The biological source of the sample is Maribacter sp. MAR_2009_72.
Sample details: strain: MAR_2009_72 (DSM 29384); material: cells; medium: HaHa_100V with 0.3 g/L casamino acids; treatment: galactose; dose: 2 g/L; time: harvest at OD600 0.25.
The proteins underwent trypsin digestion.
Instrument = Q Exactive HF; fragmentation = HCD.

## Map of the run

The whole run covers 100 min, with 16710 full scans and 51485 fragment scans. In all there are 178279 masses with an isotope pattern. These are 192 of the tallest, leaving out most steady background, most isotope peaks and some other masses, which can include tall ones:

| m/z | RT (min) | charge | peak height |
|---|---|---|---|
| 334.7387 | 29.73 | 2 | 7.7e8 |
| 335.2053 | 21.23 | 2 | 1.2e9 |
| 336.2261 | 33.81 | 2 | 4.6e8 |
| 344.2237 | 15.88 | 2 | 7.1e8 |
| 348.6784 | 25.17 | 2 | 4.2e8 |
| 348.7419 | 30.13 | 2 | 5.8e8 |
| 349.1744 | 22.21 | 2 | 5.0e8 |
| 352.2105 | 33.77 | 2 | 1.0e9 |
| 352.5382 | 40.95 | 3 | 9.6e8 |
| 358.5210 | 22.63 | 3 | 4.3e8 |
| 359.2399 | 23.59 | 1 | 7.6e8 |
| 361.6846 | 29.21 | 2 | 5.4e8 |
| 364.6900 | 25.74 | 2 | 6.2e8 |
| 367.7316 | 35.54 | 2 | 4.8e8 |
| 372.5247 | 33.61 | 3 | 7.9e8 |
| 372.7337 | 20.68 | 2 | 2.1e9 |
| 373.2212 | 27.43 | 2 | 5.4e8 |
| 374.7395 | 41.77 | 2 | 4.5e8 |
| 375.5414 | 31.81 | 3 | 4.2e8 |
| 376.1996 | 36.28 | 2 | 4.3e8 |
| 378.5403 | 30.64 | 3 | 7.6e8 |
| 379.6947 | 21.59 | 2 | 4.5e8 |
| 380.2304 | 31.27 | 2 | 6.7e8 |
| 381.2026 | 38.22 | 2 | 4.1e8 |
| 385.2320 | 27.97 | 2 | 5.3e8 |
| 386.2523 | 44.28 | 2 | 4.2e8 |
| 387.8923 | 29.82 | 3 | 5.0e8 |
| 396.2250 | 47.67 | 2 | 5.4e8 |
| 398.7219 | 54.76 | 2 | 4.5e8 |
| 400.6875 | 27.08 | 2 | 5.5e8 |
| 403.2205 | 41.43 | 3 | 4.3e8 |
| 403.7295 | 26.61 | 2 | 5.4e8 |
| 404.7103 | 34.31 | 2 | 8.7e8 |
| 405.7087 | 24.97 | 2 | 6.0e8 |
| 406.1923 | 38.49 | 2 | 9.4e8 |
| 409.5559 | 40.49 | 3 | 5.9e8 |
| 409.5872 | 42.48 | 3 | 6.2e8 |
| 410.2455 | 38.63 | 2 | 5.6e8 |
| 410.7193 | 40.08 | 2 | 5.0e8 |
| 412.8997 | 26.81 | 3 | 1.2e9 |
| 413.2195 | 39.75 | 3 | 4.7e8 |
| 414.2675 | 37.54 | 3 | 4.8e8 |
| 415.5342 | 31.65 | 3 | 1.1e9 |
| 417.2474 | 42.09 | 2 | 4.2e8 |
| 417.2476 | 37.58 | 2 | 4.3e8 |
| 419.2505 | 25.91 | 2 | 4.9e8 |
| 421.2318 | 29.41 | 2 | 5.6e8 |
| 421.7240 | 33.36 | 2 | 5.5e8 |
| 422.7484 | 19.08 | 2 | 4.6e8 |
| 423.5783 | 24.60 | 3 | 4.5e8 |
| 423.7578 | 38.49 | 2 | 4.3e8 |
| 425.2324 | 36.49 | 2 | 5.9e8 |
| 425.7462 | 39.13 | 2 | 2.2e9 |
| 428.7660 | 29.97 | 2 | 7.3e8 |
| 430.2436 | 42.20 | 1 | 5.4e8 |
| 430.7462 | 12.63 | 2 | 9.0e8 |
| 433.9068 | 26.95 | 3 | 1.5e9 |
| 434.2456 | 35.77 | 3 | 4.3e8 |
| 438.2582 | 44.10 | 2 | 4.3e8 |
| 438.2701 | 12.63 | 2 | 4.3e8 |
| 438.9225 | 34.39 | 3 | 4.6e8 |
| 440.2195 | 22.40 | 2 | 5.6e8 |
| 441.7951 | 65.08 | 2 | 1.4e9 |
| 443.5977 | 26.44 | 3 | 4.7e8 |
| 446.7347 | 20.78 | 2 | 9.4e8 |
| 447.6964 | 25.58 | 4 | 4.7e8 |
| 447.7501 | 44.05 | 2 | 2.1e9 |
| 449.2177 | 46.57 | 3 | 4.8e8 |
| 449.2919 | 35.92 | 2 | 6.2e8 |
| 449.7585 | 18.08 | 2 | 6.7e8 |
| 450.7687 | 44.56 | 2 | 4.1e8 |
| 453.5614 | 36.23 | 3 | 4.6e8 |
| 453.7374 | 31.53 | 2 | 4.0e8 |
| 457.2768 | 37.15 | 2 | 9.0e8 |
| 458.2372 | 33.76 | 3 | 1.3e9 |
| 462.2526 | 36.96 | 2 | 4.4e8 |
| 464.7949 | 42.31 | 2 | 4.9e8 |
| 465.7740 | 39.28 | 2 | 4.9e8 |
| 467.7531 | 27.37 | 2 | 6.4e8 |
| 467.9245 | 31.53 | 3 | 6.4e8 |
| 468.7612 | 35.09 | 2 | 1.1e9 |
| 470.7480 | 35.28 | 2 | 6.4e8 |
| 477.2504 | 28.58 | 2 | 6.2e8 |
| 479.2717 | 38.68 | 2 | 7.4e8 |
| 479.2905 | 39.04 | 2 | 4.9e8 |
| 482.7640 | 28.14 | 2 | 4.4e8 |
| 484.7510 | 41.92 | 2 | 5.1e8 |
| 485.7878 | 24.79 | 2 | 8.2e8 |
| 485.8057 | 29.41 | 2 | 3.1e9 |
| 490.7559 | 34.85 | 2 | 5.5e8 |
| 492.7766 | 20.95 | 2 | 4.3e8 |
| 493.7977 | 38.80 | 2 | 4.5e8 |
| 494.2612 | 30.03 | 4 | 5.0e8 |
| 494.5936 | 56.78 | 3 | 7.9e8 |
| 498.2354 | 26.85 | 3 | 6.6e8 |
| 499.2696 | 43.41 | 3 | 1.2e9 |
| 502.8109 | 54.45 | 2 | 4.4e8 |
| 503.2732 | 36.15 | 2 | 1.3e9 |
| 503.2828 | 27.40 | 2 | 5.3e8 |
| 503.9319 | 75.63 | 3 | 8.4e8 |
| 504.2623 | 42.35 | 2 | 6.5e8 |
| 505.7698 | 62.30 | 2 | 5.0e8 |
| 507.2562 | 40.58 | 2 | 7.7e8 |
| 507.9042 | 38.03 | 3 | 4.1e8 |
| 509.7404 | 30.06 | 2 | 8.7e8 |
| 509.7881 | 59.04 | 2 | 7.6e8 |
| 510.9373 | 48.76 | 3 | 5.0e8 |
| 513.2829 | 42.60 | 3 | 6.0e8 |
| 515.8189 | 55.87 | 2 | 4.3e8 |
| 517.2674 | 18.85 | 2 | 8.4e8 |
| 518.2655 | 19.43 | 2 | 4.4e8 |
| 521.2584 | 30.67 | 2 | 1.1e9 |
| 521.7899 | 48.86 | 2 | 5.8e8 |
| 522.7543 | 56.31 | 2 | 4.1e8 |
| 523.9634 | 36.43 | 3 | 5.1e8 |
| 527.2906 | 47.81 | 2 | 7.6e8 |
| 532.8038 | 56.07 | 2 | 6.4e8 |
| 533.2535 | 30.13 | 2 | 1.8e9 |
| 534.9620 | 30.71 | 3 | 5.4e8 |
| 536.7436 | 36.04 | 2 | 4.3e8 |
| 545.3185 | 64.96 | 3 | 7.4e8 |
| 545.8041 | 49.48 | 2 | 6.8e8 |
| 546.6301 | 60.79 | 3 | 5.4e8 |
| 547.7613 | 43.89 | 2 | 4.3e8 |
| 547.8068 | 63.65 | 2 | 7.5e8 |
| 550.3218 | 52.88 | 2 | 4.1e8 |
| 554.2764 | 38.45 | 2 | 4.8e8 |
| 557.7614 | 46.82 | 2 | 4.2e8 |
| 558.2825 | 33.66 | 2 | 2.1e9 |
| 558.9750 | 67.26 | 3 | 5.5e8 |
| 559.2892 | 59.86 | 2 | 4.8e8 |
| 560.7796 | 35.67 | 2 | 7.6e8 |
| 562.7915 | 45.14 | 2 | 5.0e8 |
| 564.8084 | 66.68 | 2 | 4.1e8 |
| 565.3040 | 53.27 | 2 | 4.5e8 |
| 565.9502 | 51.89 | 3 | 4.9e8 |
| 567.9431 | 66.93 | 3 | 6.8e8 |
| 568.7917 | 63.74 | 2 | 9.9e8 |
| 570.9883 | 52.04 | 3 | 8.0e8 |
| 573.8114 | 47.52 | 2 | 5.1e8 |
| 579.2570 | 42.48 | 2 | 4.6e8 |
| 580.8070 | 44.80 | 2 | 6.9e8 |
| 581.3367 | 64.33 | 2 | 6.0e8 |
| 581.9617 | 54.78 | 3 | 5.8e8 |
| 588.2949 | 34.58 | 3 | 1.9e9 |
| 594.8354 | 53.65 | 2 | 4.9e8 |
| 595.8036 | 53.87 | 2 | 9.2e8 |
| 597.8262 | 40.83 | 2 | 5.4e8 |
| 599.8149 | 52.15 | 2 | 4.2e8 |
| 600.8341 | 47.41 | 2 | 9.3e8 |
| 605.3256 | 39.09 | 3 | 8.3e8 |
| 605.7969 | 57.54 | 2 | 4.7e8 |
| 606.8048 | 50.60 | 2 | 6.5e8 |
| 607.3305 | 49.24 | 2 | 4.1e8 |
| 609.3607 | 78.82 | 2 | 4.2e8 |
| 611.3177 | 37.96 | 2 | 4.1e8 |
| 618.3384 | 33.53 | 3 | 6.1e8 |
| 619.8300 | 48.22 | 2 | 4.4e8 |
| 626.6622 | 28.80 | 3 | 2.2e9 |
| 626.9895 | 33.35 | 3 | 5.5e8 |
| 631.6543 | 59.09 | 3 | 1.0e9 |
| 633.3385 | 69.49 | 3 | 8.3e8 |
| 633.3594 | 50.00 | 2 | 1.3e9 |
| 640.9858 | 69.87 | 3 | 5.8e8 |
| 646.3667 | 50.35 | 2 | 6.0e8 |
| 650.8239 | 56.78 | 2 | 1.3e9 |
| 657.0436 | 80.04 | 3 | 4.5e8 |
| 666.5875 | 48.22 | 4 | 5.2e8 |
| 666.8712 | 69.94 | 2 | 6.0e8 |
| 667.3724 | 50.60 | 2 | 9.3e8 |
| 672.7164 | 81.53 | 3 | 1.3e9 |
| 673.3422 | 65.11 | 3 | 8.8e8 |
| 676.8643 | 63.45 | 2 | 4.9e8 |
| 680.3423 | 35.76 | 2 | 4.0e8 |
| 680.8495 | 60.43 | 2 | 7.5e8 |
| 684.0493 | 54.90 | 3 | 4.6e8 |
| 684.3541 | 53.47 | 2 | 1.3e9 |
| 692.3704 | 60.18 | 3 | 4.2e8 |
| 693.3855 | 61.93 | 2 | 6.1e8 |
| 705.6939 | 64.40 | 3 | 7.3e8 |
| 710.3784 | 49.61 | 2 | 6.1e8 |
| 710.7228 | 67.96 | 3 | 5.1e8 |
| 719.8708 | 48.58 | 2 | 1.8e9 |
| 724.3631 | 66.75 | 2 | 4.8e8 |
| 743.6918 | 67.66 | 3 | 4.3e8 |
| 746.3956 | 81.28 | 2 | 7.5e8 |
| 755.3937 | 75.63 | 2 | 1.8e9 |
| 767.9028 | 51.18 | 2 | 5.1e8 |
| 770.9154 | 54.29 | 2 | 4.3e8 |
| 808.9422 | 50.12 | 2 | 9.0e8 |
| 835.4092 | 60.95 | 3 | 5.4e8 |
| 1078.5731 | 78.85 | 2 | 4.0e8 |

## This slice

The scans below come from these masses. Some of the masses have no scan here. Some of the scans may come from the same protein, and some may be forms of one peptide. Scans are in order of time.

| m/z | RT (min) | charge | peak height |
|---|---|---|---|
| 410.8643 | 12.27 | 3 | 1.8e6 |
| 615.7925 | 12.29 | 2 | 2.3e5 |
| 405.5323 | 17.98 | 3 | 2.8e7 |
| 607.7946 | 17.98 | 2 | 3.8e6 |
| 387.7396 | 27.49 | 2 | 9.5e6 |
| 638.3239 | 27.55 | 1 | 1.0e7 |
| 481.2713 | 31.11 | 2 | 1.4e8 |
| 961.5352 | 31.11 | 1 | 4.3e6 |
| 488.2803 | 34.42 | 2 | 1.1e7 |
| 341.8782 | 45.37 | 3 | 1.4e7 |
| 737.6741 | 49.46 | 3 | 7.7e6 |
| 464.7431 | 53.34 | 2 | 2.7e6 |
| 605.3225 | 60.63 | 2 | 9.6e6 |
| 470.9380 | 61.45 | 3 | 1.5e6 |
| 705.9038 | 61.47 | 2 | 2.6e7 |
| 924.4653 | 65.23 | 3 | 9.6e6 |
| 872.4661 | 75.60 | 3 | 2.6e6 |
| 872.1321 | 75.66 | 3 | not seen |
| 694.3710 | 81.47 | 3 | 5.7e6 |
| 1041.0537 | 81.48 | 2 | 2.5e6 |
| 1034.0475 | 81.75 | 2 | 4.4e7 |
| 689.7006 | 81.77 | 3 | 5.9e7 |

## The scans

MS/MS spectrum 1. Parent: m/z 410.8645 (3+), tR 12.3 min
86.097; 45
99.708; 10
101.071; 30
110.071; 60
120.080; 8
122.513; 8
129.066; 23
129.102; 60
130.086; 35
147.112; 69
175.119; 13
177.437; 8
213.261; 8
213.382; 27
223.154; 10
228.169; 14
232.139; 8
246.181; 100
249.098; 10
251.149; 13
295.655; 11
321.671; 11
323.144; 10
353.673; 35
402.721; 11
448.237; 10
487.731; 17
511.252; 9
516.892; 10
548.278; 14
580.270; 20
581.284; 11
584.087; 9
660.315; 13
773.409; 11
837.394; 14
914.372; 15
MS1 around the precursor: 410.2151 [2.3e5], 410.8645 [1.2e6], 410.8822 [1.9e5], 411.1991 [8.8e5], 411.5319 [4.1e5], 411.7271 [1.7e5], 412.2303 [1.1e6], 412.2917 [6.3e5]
Best candidate: AGQHIM(ox)ESDVK (confident, 99%)
Peak assignments: 86.097 = Imm-L/I; 101.071 = a2; 110.071 = Imm-H; 129.066 = b2; 129.102 = y1-H2O; 130.086 = y1-NH3; 147.112 = y1; 223.154 = int. HI-CO; 228.169 = y2-H2O; 246.181 = y2; 251.149 = int. HI; 323.144 = int. GQH; 448.237 = y4; 487.731 = y8++; 580.270 = y10++; 660.315 = y6-CH4SO; 837.394 = y7

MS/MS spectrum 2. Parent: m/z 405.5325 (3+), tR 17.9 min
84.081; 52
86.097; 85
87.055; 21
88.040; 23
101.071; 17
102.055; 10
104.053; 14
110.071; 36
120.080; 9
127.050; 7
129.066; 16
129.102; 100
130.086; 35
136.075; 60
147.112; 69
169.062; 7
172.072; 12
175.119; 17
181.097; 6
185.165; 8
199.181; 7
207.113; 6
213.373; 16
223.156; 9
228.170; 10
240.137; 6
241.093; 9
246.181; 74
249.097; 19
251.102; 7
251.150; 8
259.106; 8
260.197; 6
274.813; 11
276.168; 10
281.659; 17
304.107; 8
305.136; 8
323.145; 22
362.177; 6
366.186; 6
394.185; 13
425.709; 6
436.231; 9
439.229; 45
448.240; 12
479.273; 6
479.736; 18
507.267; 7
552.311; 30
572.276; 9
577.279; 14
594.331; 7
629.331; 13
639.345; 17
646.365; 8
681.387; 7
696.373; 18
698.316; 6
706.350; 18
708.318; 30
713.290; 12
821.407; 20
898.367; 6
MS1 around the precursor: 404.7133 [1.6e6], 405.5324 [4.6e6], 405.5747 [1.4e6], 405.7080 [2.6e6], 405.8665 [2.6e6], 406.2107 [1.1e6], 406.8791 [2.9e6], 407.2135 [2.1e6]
Against scan 1, this peptide measures about 16.00 Da lighter. Recurring here: that scan's b2, y1, y2 and y4. Moved by the same mass, divided by the ion's charge: scan 1's y7 to 821.407, y8++ to 479.736, y10++ to 572.276.
Best candidate: AGQHIMESDVK (confident, 99%)
Peak assignments: 84.081 = Imm-K-NH3; 86.097 = Imm-L/I; 88.040 = Imm-D; 101.071 = a2; 102.055 = Imm-E; 104.053 = Imm-M; 110.071 = Imm-H; 129.066 = b2; 129.102 = y1-H2O; 130.086 = y1-NH3; 147.112 = y1; 228.170 = y2-H2O; 246.181 = y2; 323.145 = int. GQH; 366.186 = a4; 394.185 = b4; 436.231 = int. GQHI; 448.240 = y4; 479.273 = a5; 479.736 = y8++; 507.267 = b5; 572.276 = y10++; 577.279 = y5; 708.318 = y6; 821.407 = y7

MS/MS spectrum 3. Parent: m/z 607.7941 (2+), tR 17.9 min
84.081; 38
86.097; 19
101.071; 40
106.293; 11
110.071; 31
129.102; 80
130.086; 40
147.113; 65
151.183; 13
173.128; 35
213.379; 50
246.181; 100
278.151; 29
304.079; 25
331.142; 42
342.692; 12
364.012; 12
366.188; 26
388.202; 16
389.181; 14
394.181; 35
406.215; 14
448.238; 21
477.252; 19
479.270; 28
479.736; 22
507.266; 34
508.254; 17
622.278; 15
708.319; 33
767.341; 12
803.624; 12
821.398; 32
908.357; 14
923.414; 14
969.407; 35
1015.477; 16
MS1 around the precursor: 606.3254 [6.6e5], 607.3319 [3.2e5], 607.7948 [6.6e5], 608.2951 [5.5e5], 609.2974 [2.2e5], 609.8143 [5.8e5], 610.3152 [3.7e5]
Same neutral mass as scan 2, at another charge and at about the same time. Recurring here: scan 2's b4, b5, y1, y2, y4, y6, y7 and y8++.
Best candidate: AGQHIMESDVK (confident, 99%)
Peak assignments: 84.081 = Imm-K-NH3; 86.097 = Imm-L/I; 101.071 = a2; 110.071 = Imm-H; 129.102 = y1-H2O; 130.086 = y1-NH3; 147.113 = y1; 246.181 = y2; 366.188 = a4; 394.181 = b4; 448.238 = y4; 479.270 = a5; 479.736 = y8++; 507.266 = b5; 708.319 = y6; 767.341 = b7; 821.398 = y7; 969.407 = b9

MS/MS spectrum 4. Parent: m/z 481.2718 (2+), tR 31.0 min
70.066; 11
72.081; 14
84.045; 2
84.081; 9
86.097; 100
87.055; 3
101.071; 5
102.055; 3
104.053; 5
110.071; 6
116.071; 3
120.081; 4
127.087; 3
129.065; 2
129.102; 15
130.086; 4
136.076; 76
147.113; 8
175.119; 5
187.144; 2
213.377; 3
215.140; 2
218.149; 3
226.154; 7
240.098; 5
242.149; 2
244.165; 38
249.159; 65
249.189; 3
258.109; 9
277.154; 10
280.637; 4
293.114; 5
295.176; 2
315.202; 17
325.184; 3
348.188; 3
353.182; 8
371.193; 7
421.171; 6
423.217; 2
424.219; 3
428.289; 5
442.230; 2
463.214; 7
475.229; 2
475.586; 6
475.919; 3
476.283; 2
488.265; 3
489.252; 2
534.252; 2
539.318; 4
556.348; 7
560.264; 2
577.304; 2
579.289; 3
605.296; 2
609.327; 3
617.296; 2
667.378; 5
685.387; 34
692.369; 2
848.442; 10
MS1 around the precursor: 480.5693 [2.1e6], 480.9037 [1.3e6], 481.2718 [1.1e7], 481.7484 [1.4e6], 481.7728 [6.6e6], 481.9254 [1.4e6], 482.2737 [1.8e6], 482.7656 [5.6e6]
Best candidate: LYEQIAPK (confident, 99%)
Peak assignments: 70.066 = Imm-P; 84.045 = Imm-E-H2O; 84.081 = Imm-K-NH3; 86.097 = Imm-L/I; 101.071 = Imm-Q; 102.055 = Imm-E; 129.102 = y1-H2O; 130.086 = y1-NH3; 136.076 = Imm-Y; 147.113 = y1; 226.154 = y2-H2O; 240.098 = int. EQ-H2O; 242.149 = int. QI; 244.165 = y2; 249.159 = a2; 258.109 = int. EQ; 277.154 = b2; 293.114 = int. YE; 315.202 = y3; 353.182 = int. EQI-H2O; 371.193 = int. EQI; 421.171 = int. YEQ; 428.289 = y4; 442.230 = int. EQIA; 534.252 = b4; 539.318 = y5-NH3; 556.348 = y5; 667.378 = y6-H2O; 685.387 = y6; 848.442 = y7

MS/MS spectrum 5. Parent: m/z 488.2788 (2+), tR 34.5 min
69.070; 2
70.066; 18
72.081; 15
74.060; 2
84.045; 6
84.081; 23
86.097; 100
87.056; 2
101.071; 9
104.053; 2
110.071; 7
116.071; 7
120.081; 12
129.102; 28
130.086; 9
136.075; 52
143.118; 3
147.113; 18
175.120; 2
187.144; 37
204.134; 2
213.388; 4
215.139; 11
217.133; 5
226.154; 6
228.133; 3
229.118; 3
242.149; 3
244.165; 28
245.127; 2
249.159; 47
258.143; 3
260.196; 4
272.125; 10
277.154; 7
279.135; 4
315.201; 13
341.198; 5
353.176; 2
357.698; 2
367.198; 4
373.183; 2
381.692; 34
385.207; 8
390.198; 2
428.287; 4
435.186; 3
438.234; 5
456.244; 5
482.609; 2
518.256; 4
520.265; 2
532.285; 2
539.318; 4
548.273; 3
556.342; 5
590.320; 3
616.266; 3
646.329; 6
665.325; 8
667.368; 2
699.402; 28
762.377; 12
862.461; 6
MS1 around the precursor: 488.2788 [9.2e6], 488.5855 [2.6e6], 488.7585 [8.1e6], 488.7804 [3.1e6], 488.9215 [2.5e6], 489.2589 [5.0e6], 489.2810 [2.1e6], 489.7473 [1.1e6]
Compared with scan 4, the neutral mass is about 14.01 Da heavier. Recurring here: that scan's b2, y1, y2, y3, y4 and y5. Shifted by that mass: scan 4's b4 to 548.273, y6 to 699.402, y7 to 862.461.
Best candidate: LYE(me)QIAPK (probable, 90%)
Peak assignments: 70.066 = Imm-P; 84.045 = Imm-Q-NH3; 84.081 = Imm-K-NH3; 86.097 = Imm-L/I; 101.071 = Imm-Q; 129.102 = y1-H2O; 130.086 = y1-NH3; 136.075 = Imm-Y; 147.113 = y1; 226.154 = y2-H2O; 242.149 = int. QI; 244.165 = y2; 249.159 = a2; 272.125 = int. E(me)Q; 277.154 = b2; 315.201 = y3; 341.198 = y6-H2O++; 367.198 = int. E(me)QI-H2O; 385.207 = int. E(me)QI; 428.287 = y4; 435.186 = int. YE(me)Q; 456.244 = int. E(me)QIA; 539.318 = y5-NH3; 548.273 = b4; 556.342 = y5; 699.402 = y6; 862.461 = y7

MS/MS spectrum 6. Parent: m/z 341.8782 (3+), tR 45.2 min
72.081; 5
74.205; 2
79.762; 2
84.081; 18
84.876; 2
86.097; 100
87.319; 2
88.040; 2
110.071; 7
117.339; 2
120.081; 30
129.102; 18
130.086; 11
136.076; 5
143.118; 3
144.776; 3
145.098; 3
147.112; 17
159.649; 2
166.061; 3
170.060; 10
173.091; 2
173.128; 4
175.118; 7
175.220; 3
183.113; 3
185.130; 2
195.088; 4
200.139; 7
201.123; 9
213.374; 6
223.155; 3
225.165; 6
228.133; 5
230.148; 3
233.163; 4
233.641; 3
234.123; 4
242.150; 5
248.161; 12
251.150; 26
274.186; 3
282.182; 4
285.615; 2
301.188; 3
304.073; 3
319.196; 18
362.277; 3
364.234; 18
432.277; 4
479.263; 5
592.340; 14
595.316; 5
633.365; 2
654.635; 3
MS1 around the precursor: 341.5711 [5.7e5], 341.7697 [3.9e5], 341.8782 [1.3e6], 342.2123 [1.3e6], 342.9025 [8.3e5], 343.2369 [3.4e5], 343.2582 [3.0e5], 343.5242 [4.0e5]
Best candidate: LHILDIATK (probable, 95%)
Peak assignments: 84.081 = Imm-K-NH3; 86.097 = Imm-L/I; 88.040 = Imm-D; 110.071 = Imm-H; 129.102 = y1-H2O; 130.086 = y1-NH3; 145.098 = int. AT-CO; 147.112 = y1; 173.091 = int. AT; 185.130 = int. IA; 223.155 = a2; 230.148 = y2-H2O; 248.161 = y2; 251.150 = b2; 301.188 = y3-H2O; 319.196 = y3; 364.234 = b3; 432.277 = y4; 479.263 = int. HILD; 592.340 = b5

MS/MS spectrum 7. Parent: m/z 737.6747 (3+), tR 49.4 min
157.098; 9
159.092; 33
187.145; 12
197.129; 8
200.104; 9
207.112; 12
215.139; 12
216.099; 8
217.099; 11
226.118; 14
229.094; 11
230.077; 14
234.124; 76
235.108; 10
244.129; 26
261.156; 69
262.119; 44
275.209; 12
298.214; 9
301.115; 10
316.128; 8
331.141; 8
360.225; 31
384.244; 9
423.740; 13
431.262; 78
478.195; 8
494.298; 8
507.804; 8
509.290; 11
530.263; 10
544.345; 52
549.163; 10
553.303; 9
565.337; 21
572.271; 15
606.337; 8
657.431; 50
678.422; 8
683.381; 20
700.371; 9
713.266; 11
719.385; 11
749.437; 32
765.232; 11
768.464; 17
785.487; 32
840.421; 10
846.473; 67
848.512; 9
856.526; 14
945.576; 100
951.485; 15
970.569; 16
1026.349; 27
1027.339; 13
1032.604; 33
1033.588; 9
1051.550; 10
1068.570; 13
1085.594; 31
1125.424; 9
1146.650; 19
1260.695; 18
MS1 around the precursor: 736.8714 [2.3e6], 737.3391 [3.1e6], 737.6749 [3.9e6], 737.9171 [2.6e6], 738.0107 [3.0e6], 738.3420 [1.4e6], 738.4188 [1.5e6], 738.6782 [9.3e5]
Best candidate: no reliable match
A peptide near this m/z would explain some peaks: ITNNSPVAIAYAIK (2+, m/z 737.92): 215.139 = b2; 494.298 = y4; 565.337 = y5; 678.422 = y6; 945.576 = y9; 1032.604 = y10; 1146.650 = y11; 1260.695 = y12

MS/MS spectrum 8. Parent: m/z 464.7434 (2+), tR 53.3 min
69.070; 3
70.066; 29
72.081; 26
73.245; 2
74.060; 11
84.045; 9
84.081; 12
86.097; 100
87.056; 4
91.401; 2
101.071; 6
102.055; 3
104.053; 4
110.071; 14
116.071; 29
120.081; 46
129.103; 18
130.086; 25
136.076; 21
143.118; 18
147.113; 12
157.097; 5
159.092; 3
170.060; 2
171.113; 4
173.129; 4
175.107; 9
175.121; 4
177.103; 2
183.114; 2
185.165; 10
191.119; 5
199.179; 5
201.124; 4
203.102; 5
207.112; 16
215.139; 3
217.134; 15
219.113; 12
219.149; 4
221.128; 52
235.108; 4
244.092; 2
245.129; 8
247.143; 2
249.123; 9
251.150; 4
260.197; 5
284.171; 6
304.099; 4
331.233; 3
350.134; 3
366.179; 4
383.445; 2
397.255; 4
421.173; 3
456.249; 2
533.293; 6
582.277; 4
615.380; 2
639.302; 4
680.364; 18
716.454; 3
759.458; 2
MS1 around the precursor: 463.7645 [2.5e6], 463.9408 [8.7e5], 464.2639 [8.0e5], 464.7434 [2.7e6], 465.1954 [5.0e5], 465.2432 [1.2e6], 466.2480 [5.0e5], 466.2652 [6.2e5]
Best candidate: TFFSDALK (confident, 99%)
Peak assignments: 74.060 = a1; 84.081 = Imm-K-NH3; 86.097 = Imm-L/I; 120.081 = Imm-F; 129.103 = y1-H2O; 130.086 = y1-NH3; 147.113 = y1; 207.112 = int. FS-CO; 221.128 = a2; 235.108 = int. FS; 249.123 = b2; 260.197 = y2; 331.233 = y3; 350.134 = int. FSD; 421.173 = int. FSDA; 533.293 = y5; 680.364 = y6

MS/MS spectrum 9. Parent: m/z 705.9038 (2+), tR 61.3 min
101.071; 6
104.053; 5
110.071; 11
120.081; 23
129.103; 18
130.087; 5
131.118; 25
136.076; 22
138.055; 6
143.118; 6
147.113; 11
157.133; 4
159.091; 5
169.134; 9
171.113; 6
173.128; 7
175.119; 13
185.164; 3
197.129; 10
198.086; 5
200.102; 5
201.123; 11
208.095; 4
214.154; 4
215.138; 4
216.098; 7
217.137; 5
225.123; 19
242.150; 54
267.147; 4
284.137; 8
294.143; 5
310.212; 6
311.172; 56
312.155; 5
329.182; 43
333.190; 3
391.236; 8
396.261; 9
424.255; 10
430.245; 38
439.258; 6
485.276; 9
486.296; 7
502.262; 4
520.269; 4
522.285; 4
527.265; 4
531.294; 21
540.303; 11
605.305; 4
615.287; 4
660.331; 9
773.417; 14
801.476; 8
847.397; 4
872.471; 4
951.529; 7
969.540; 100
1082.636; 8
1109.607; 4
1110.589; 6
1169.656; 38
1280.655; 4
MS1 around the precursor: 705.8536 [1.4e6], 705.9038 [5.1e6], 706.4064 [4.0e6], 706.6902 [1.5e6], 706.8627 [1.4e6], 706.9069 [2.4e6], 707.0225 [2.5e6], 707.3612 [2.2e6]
Best candidate: IQSLPVIETPWK (confident, 99%)
Peak assignments: 101.071 = Imm-Q; 129.103 = y1-H2O; 130.087 = y1-NH3; 147.113 = y1; 159.091 = Imm-W; 169.134 = int. PV-CO; 173.128 = int. SL-CO; 197.129 = int. PV; 198.086 = int. QS-H2O; 201.123 = int. SL; 214.154 = a2; 216.098 = int. QS; 225.123 = b2-NH3; 242.150 = b2; 284.137 = int. PW; 310.212 = int. LPV; 311.172 = b3-H2O; 312.155 = b3-NH3; 329.182 = b3; 333.190 = y2; 424.255 = b4-H2O; 430.245 = y3; 439.258 = int. PVIE; 485.276 = y8++; 522.285 = b5-NH3; 531.294 = y4; 540.303 = int. PVIET; 660.331 = y5; 773.417 = y6; 951.529 = y8-H2O; 969.540 = y8; 1082.636 = y9; 1169.656 = y10

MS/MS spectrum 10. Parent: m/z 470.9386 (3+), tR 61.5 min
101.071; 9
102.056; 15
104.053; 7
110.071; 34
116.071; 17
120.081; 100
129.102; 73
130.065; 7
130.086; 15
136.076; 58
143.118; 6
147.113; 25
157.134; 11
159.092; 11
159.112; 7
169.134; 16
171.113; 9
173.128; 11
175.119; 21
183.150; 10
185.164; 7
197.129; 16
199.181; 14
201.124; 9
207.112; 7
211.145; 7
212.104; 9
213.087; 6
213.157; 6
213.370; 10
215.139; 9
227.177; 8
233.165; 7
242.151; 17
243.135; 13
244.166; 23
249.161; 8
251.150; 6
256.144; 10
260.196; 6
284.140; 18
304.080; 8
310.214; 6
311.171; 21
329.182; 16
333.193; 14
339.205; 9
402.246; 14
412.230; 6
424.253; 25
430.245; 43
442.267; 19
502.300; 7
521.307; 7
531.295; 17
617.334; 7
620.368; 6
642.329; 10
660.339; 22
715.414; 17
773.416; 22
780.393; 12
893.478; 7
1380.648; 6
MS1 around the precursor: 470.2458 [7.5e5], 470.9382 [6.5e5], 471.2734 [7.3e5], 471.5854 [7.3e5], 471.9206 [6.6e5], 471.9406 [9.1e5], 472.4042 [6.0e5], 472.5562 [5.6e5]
Same neutral mass as scan 9, at another charge and at about the same time. The peaks in common include that scan's b2, b3, y1, y2, y3, y4, y5 and y6.
Best candidate: IQSLPVIETPWK (confident, 99%)
Peak assignments: 101.071 = Imm-Q; 102.056 = Imm-E; 129.102 = y1-H2O; 130.086 = y1-NH3; 147.113 = y1; 159.092 = Imm-W; 207.112 = y3-NH3++; 242.151 = b2; 310.214 = int. LPV; 311.171 = b3-H2O; 329.182 = b3; 333.193 = y2; 424.253 = b4-H2O; 430.245 = y3; 442.267 = b4; 521.307 = b5-H2O; 531.295 = y4; 642.329 = y5-H2O; 660.339 = y5; 773.416 = y6

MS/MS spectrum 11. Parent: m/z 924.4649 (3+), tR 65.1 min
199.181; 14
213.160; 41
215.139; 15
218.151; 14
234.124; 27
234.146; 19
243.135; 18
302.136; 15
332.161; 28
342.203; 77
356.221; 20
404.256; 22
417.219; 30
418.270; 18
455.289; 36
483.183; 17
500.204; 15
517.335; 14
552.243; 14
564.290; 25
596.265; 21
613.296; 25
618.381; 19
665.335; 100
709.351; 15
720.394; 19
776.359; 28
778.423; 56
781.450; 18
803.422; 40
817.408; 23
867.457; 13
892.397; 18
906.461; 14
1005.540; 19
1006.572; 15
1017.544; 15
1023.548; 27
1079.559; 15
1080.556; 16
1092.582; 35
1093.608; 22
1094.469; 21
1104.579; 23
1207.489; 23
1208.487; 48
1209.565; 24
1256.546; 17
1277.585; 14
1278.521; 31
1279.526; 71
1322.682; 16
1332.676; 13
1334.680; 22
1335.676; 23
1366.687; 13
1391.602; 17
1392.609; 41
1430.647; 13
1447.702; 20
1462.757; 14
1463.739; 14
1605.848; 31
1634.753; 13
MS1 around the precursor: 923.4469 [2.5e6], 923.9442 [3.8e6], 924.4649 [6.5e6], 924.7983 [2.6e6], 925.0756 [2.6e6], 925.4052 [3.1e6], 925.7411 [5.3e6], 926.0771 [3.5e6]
Best candidate: FTTIGLDQEITGQNTQNQYTLGLSK via the M+1 peak (possible, 50%); FTTIGLDQ(deam)EITGQNTQNQYTLGLSK (unlikely, 15%); FTTIGLDQEITGQ(deam)NTQNQYTLGLSK (unlikely, 10%); FTTIGLDQEITGQN(deam)TQNQYTLGLSK (unlikely, 10%); something else (unlikely, 15%)
Peak assignments, assuming the first: 234.146 = y2; 332.161 = b3-H2O; 404.256 = y4; 517.335 = y5; 618.381 = y6; 781.450 = y7; 1005.540 = y9-H2O; 1023.548 = y9; 1366.687 = y12

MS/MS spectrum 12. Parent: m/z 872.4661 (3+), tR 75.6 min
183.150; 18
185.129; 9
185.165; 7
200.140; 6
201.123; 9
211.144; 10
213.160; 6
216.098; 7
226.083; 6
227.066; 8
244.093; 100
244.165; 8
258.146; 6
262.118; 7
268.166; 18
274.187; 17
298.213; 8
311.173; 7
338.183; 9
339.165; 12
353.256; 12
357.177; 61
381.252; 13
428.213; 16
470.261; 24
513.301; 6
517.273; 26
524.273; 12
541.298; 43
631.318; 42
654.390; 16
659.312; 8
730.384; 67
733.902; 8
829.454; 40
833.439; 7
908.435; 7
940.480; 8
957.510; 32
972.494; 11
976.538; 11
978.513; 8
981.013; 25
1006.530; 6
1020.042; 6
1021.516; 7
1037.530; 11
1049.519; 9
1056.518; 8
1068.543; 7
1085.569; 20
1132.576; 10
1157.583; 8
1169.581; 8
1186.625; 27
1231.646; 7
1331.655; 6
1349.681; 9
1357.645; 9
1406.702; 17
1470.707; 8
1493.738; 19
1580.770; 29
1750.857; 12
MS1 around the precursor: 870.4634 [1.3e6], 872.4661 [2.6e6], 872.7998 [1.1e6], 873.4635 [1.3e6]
Best candidate: DQIIALPIGISSGYTQQVVNGGEVR via the M+1 peak (confident, 99%)
Peak assignments: 183.150 = int. LP-CO; 185.129 = int. IA; 201.123 = int. IS; 211.144 = int. LP; 216.098 = a2; 226.083 = b2-H2O; 227.066 = b2-NH3; 244.093 = b2; 258.146 = int. GIS; 268.166 = int. PIG; 274.187 = y2; 298.213 = int. IIA; 339.165 = b3-H2O; 357.177 = b3; 381.252 = int. LPIG; 470.261 = b4; 513.301 = a5; 517.273 = y5; 524.273 = b5-NH3; 541.298 = b5; 631.318 = y6; 654.390 = b6; 730.384 = y7; 829.454 = y8; 940.480 = y9-NH3; 957.510 = y9; 972.494 = y19-NH3++; 981.013 = y19++; 1068.543 = y10-NH3; 1085.569 = y10; 1169.581 = y11-NH3; 1186.625 = y11; 1349.681 = y12; 1406.702 = y13; 1493.738 = y14; 1580.770 = y15; 1750.857 = y17

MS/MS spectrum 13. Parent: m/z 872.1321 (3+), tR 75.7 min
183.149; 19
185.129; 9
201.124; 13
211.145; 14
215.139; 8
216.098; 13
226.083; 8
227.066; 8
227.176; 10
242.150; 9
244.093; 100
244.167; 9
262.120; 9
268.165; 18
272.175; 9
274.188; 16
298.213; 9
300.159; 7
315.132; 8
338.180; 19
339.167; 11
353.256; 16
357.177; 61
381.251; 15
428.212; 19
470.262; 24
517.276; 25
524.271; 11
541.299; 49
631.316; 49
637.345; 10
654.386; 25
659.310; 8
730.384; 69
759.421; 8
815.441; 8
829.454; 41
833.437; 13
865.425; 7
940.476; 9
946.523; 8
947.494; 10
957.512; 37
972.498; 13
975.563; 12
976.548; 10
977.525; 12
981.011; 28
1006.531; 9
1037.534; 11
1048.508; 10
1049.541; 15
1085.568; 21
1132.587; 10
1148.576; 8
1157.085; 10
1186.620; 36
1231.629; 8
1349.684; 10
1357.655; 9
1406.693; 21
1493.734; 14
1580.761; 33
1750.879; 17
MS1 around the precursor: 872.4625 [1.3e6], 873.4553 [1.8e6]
Best candidate: DQIIALPIGISSGYTQQVVNGGEVR (confident, 99%)
Peak assignments: 183.149 = int. LP-CO; 185.129 = int. IA; 201.124 = int. IS; 211.145 = int. LP; 216.098 = a2; 226.083 = b2-H2O; 227.066 = b2-NH3; 227.176 = int. II; 242.150 = int. QI; 244.093 = b2; 268.165 = int. PIG; 274.188 = y2; 298.213 = int. IIA; 339.167 = b3-H2O; 357.177 = b3; 381.251 = int. LPIG; 470.262 = b4; 517.276 = y5; 524.271 = b5-NH3; 541.299 = b5; 631.316 = y6; 654.386 = b6; 730.384 = y7; 829.454 = y8; 957.512 = y9; 972.498 = y19-NH3++; 981.011 = y19++; 1085.568 = y10; 1186.620 = y11; 1349.684 = y12; 1406.693 = y13; 1493.734 = y14; 1580.761 = y15; 1750.879 = y17

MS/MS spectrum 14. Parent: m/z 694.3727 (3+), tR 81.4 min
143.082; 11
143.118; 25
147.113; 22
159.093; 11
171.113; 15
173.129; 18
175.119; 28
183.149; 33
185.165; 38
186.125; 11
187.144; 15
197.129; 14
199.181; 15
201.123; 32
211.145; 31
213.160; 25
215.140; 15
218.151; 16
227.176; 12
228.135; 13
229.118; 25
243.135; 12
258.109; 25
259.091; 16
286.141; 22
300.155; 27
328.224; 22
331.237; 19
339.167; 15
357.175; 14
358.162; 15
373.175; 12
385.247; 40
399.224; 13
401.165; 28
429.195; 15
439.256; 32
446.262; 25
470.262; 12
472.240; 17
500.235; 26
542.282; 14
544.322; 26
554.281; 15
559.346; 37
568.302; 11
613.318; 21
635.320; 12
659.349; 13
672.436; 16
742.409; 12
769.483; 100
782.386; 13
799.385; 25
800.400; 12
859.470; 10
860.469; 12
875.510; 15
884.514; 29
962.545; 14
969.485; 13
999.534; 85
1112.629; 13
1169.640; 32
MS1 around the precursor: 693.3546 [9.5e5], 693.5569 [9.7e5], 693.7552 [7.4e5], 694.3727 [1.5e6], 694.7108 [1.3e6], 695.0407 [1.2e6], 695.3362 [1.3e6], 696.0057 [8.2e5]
Best candidate: AADE(me)VLADLGIDDPILDIAK (probable, 90%)
Peak assignments: 143.082 = b2; 143.118 = int. LG-CO; 147.113 = y1; 171.113 = int. LG; 183.149 = int. PI-CO; 185.165 = int. VL-CO; 199.181 = int. IL-CO; 201.123 = y2-NH3; 211.145 = int. PI; 213.160 = int. VL; 215.140 = int. E(me)V-CO; 218.151 = y2; 227.176 = int. IL; 229.118 = int. DL; 243.135 = int. E(me)V; 258.109 = b3; 259.091 = int. DE(me); 286.141 = int. DLG; 300.155 = int. LAD; 331.237 = y3; 357.175 = int. ADLG; 358.162 = int. DE(me)V; 373.175 = a4; 385.247 = y7++; 399.224 = int. VLAD; 401.165 = b4; 439.256 = int. DPIL; 446.262 = y4; 472.240 = a5; 500.235 = b5; 559.346 = y5; 613.318 = b6; 672.436 = y6; 769.483 = y7; 799.385 = b8; 884.514 = y8; 969.485 = b10; 999.534 = y9; 1112.629 = y10; 1169.640 = y11

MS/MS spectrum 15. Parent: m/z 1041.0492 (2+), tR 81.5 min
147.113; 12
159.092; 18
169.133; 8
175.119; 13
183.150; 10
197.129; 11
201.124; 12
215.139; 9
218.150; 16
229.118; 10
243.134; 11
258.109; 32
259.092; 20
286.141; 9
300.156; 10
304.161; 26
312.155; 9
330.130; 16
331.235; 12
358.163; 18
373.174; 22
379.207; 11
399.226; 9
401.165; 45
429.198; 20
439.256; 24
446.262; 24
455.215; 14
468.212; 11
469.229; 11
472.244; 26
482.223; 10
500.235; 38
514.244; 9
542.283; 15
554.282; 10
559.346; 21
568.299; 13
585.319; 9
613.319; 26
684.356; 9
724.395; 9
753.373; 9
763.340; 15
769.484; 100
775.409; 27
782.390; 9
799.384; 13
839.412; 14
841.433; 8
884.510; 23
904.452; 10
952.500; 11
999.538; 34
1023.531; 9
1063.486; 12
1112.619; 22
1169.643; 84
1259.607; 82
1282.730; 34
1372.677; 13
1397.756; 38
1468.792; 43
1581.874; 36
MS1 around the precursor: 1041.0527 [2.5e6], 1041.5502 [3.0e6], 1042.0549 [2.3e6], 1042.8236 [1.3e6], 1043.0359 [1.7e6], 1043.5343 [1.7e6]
Same neutral mass as scan 14, at another charge and at about the same time. Shared peaks include scan 14's y3, y4, y5, y7, y8, y9, y10 and y11.
Best candidate: AADE(me)VLADLGIDDPILDIAK (probable, 90%)
Peak assignments: 147.113 = y1; 201.124 = y2-NH3; 215.139 = int. E(me)V-CO; 218.150 = y2; 229.118 = int. DL; 243.134 = int. E(me)V; 258.109 = b3; 259.092 = int. DE(me); 286.141 = int. DLG; 300.156 = int. LAD; 330.130 = int. ADE(me); 331.235 = y3; 358.163 = int. DE(me)V; 373.174 = a4; 399.226 = int. VLAD; 401.165 = b4; 429.198 = int. ADE(me)V; 439.256 = int. DPIL; 446.262 = y4; 472.244 = a5; 482.223 = b5-H2O; 500.235 = b5; 559.346 = y5; 585.319 = y11++; 613.319 = b6; 684.356 = b7; 769.484 = y7; 799.384 = b8; 884.510 = y8; 999.538 = y9; 1112.619 = y10; 1169.643 = y11; 1282.730 = y12; 1397.756 = y13; 1468.792 = y14; 1581.874 = y15

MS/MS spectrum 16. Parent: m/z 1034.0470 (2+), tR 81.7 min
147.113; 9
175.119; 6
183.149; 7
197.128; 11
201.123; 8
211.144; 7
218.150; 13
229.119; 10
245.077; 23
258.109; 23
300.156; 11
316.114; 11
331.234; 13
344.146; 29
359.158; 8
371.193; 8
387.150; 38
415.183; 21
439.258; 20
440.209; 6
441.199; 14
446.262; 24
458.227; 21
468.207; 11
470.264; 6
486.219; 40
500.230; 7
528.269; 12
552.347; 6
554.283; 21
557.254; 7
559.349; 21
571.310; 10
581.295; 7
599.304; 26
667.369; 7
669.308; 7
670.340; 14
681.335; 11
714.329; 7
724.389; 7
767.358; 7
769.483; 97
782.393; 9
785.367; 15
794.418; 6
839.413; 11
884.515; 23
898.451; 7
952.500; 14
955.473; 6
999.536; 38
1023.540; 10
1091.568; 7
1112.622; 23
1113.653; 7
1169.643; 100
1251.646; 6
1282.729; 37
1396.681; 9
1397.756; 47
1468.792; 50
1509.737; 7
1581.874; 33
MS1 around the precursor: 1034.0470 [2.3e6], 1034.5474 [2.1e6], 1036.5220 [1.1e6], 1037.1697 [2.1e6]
Against scan 15, the neutral mass is about 14.00 Da lighter. Shared peaks include that scan's y8, y9, y10, y11, y12, y13, y14 and y15. Moved by the same mass: scan 15's b5 to 486.219, b6 to 599.304, b7 to 670.340, b8 to 785.367.
Best candidate: AADEVLADLGIDDPILDIAK (confident, 99%)
Peak assignments: 147.113 = y1; 183.149 = int. PI-CO; 201.123 = y2-NH3; 211.144 = int. PI; 218.150 = y2; 229.119 = int. EV; 245.077 = int. DE; 258.109 = b3; 300.156 = int. LAD; 316.114 = int. ADE; 331.234 = y3; 344.146 = int. DEV; 359.158 = a4; 387.150 = b4; 415.183 = int. ADEV; 439.258 = int. DPIL; 441.199 = int. IDDP; 446.262 = y4; 458.227 = a5; 468.207 = b5-H2O; 486.219 = b5; 559.349 = y5; 571.310 = a6; 581.295 = b6-H2O; 599.304 = b6; 670.340 = b7; 767.358 = b8-H2O; 769.483 = y7; 785.367 = b8; 884.515 = y8; 898.451 = b9; 955.473 = b10; 999.536 = y9; 1112.622 = y10; 1169.643 = y11; 1282.729 = y12; 1397.756 = y13; 1468.792 = y14; 1581.874 = y15

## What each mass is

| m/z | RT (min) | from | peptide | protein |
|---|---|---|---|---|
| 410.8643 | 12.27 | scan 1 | AGQHIM(ox)ESDVK | - |
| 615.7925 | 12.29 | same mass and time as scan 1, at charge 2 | AGQHIM(ox)ESDVK | - |
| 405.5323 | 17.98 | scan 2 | AGQHIMESDVK | - |
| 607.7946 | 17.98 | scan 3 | AGQHIMESDVK | - |
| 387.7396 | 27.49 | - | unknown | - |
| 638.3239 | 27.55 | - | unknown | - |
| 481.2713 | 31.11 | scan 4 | LYEQIAPK | - |
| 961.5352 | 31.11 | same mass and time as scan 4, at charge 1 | LYEQIAPK | - |
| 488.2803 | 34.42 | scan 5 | LYE(me)QIAPK | - |
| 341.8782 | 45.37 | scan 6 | LHILDIATK | - |
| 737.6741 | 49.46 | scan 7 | unknown | - |
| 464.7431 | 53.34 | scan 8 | TFFSDALK | - |
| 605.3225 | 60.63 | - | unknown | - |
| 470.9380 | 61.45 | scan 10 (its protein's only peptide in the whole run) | IQSLPVIETPWK | prephenate dehydratase (A0ABY0U0E4) (rests on one peptide) |
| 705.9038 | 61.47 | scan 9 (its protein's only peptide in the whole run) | IQSLPVIETPWK | prephenate dehydratase (A0ABY0U0E4) (rests on one peptide) |
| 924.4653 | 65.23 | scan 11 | FTTIGLDQEITGQNTQNQYTLGLSK via the M+1 peak (uncertain) | - |
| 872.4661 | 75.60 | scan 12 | DQIIALPIGISSGYTQQVVNGGEVR via the M+1 peak | - |
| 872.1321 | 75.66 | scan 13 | DQIIALPIGISSGYTQQVVNGGEVR | - |
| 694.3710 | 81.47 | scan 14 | AADE(me)VLADLGIDDPILDIAK | - |
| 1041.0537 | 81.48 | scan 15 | AADE(me)VLADLGIDDPILDIAK | - |
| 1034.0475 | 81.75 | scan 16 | AADEVLADLGIDDPILDIAK | - |
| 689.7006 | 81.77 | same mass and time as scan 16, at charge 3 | AADEVLADLGIDDPILDIAK | - |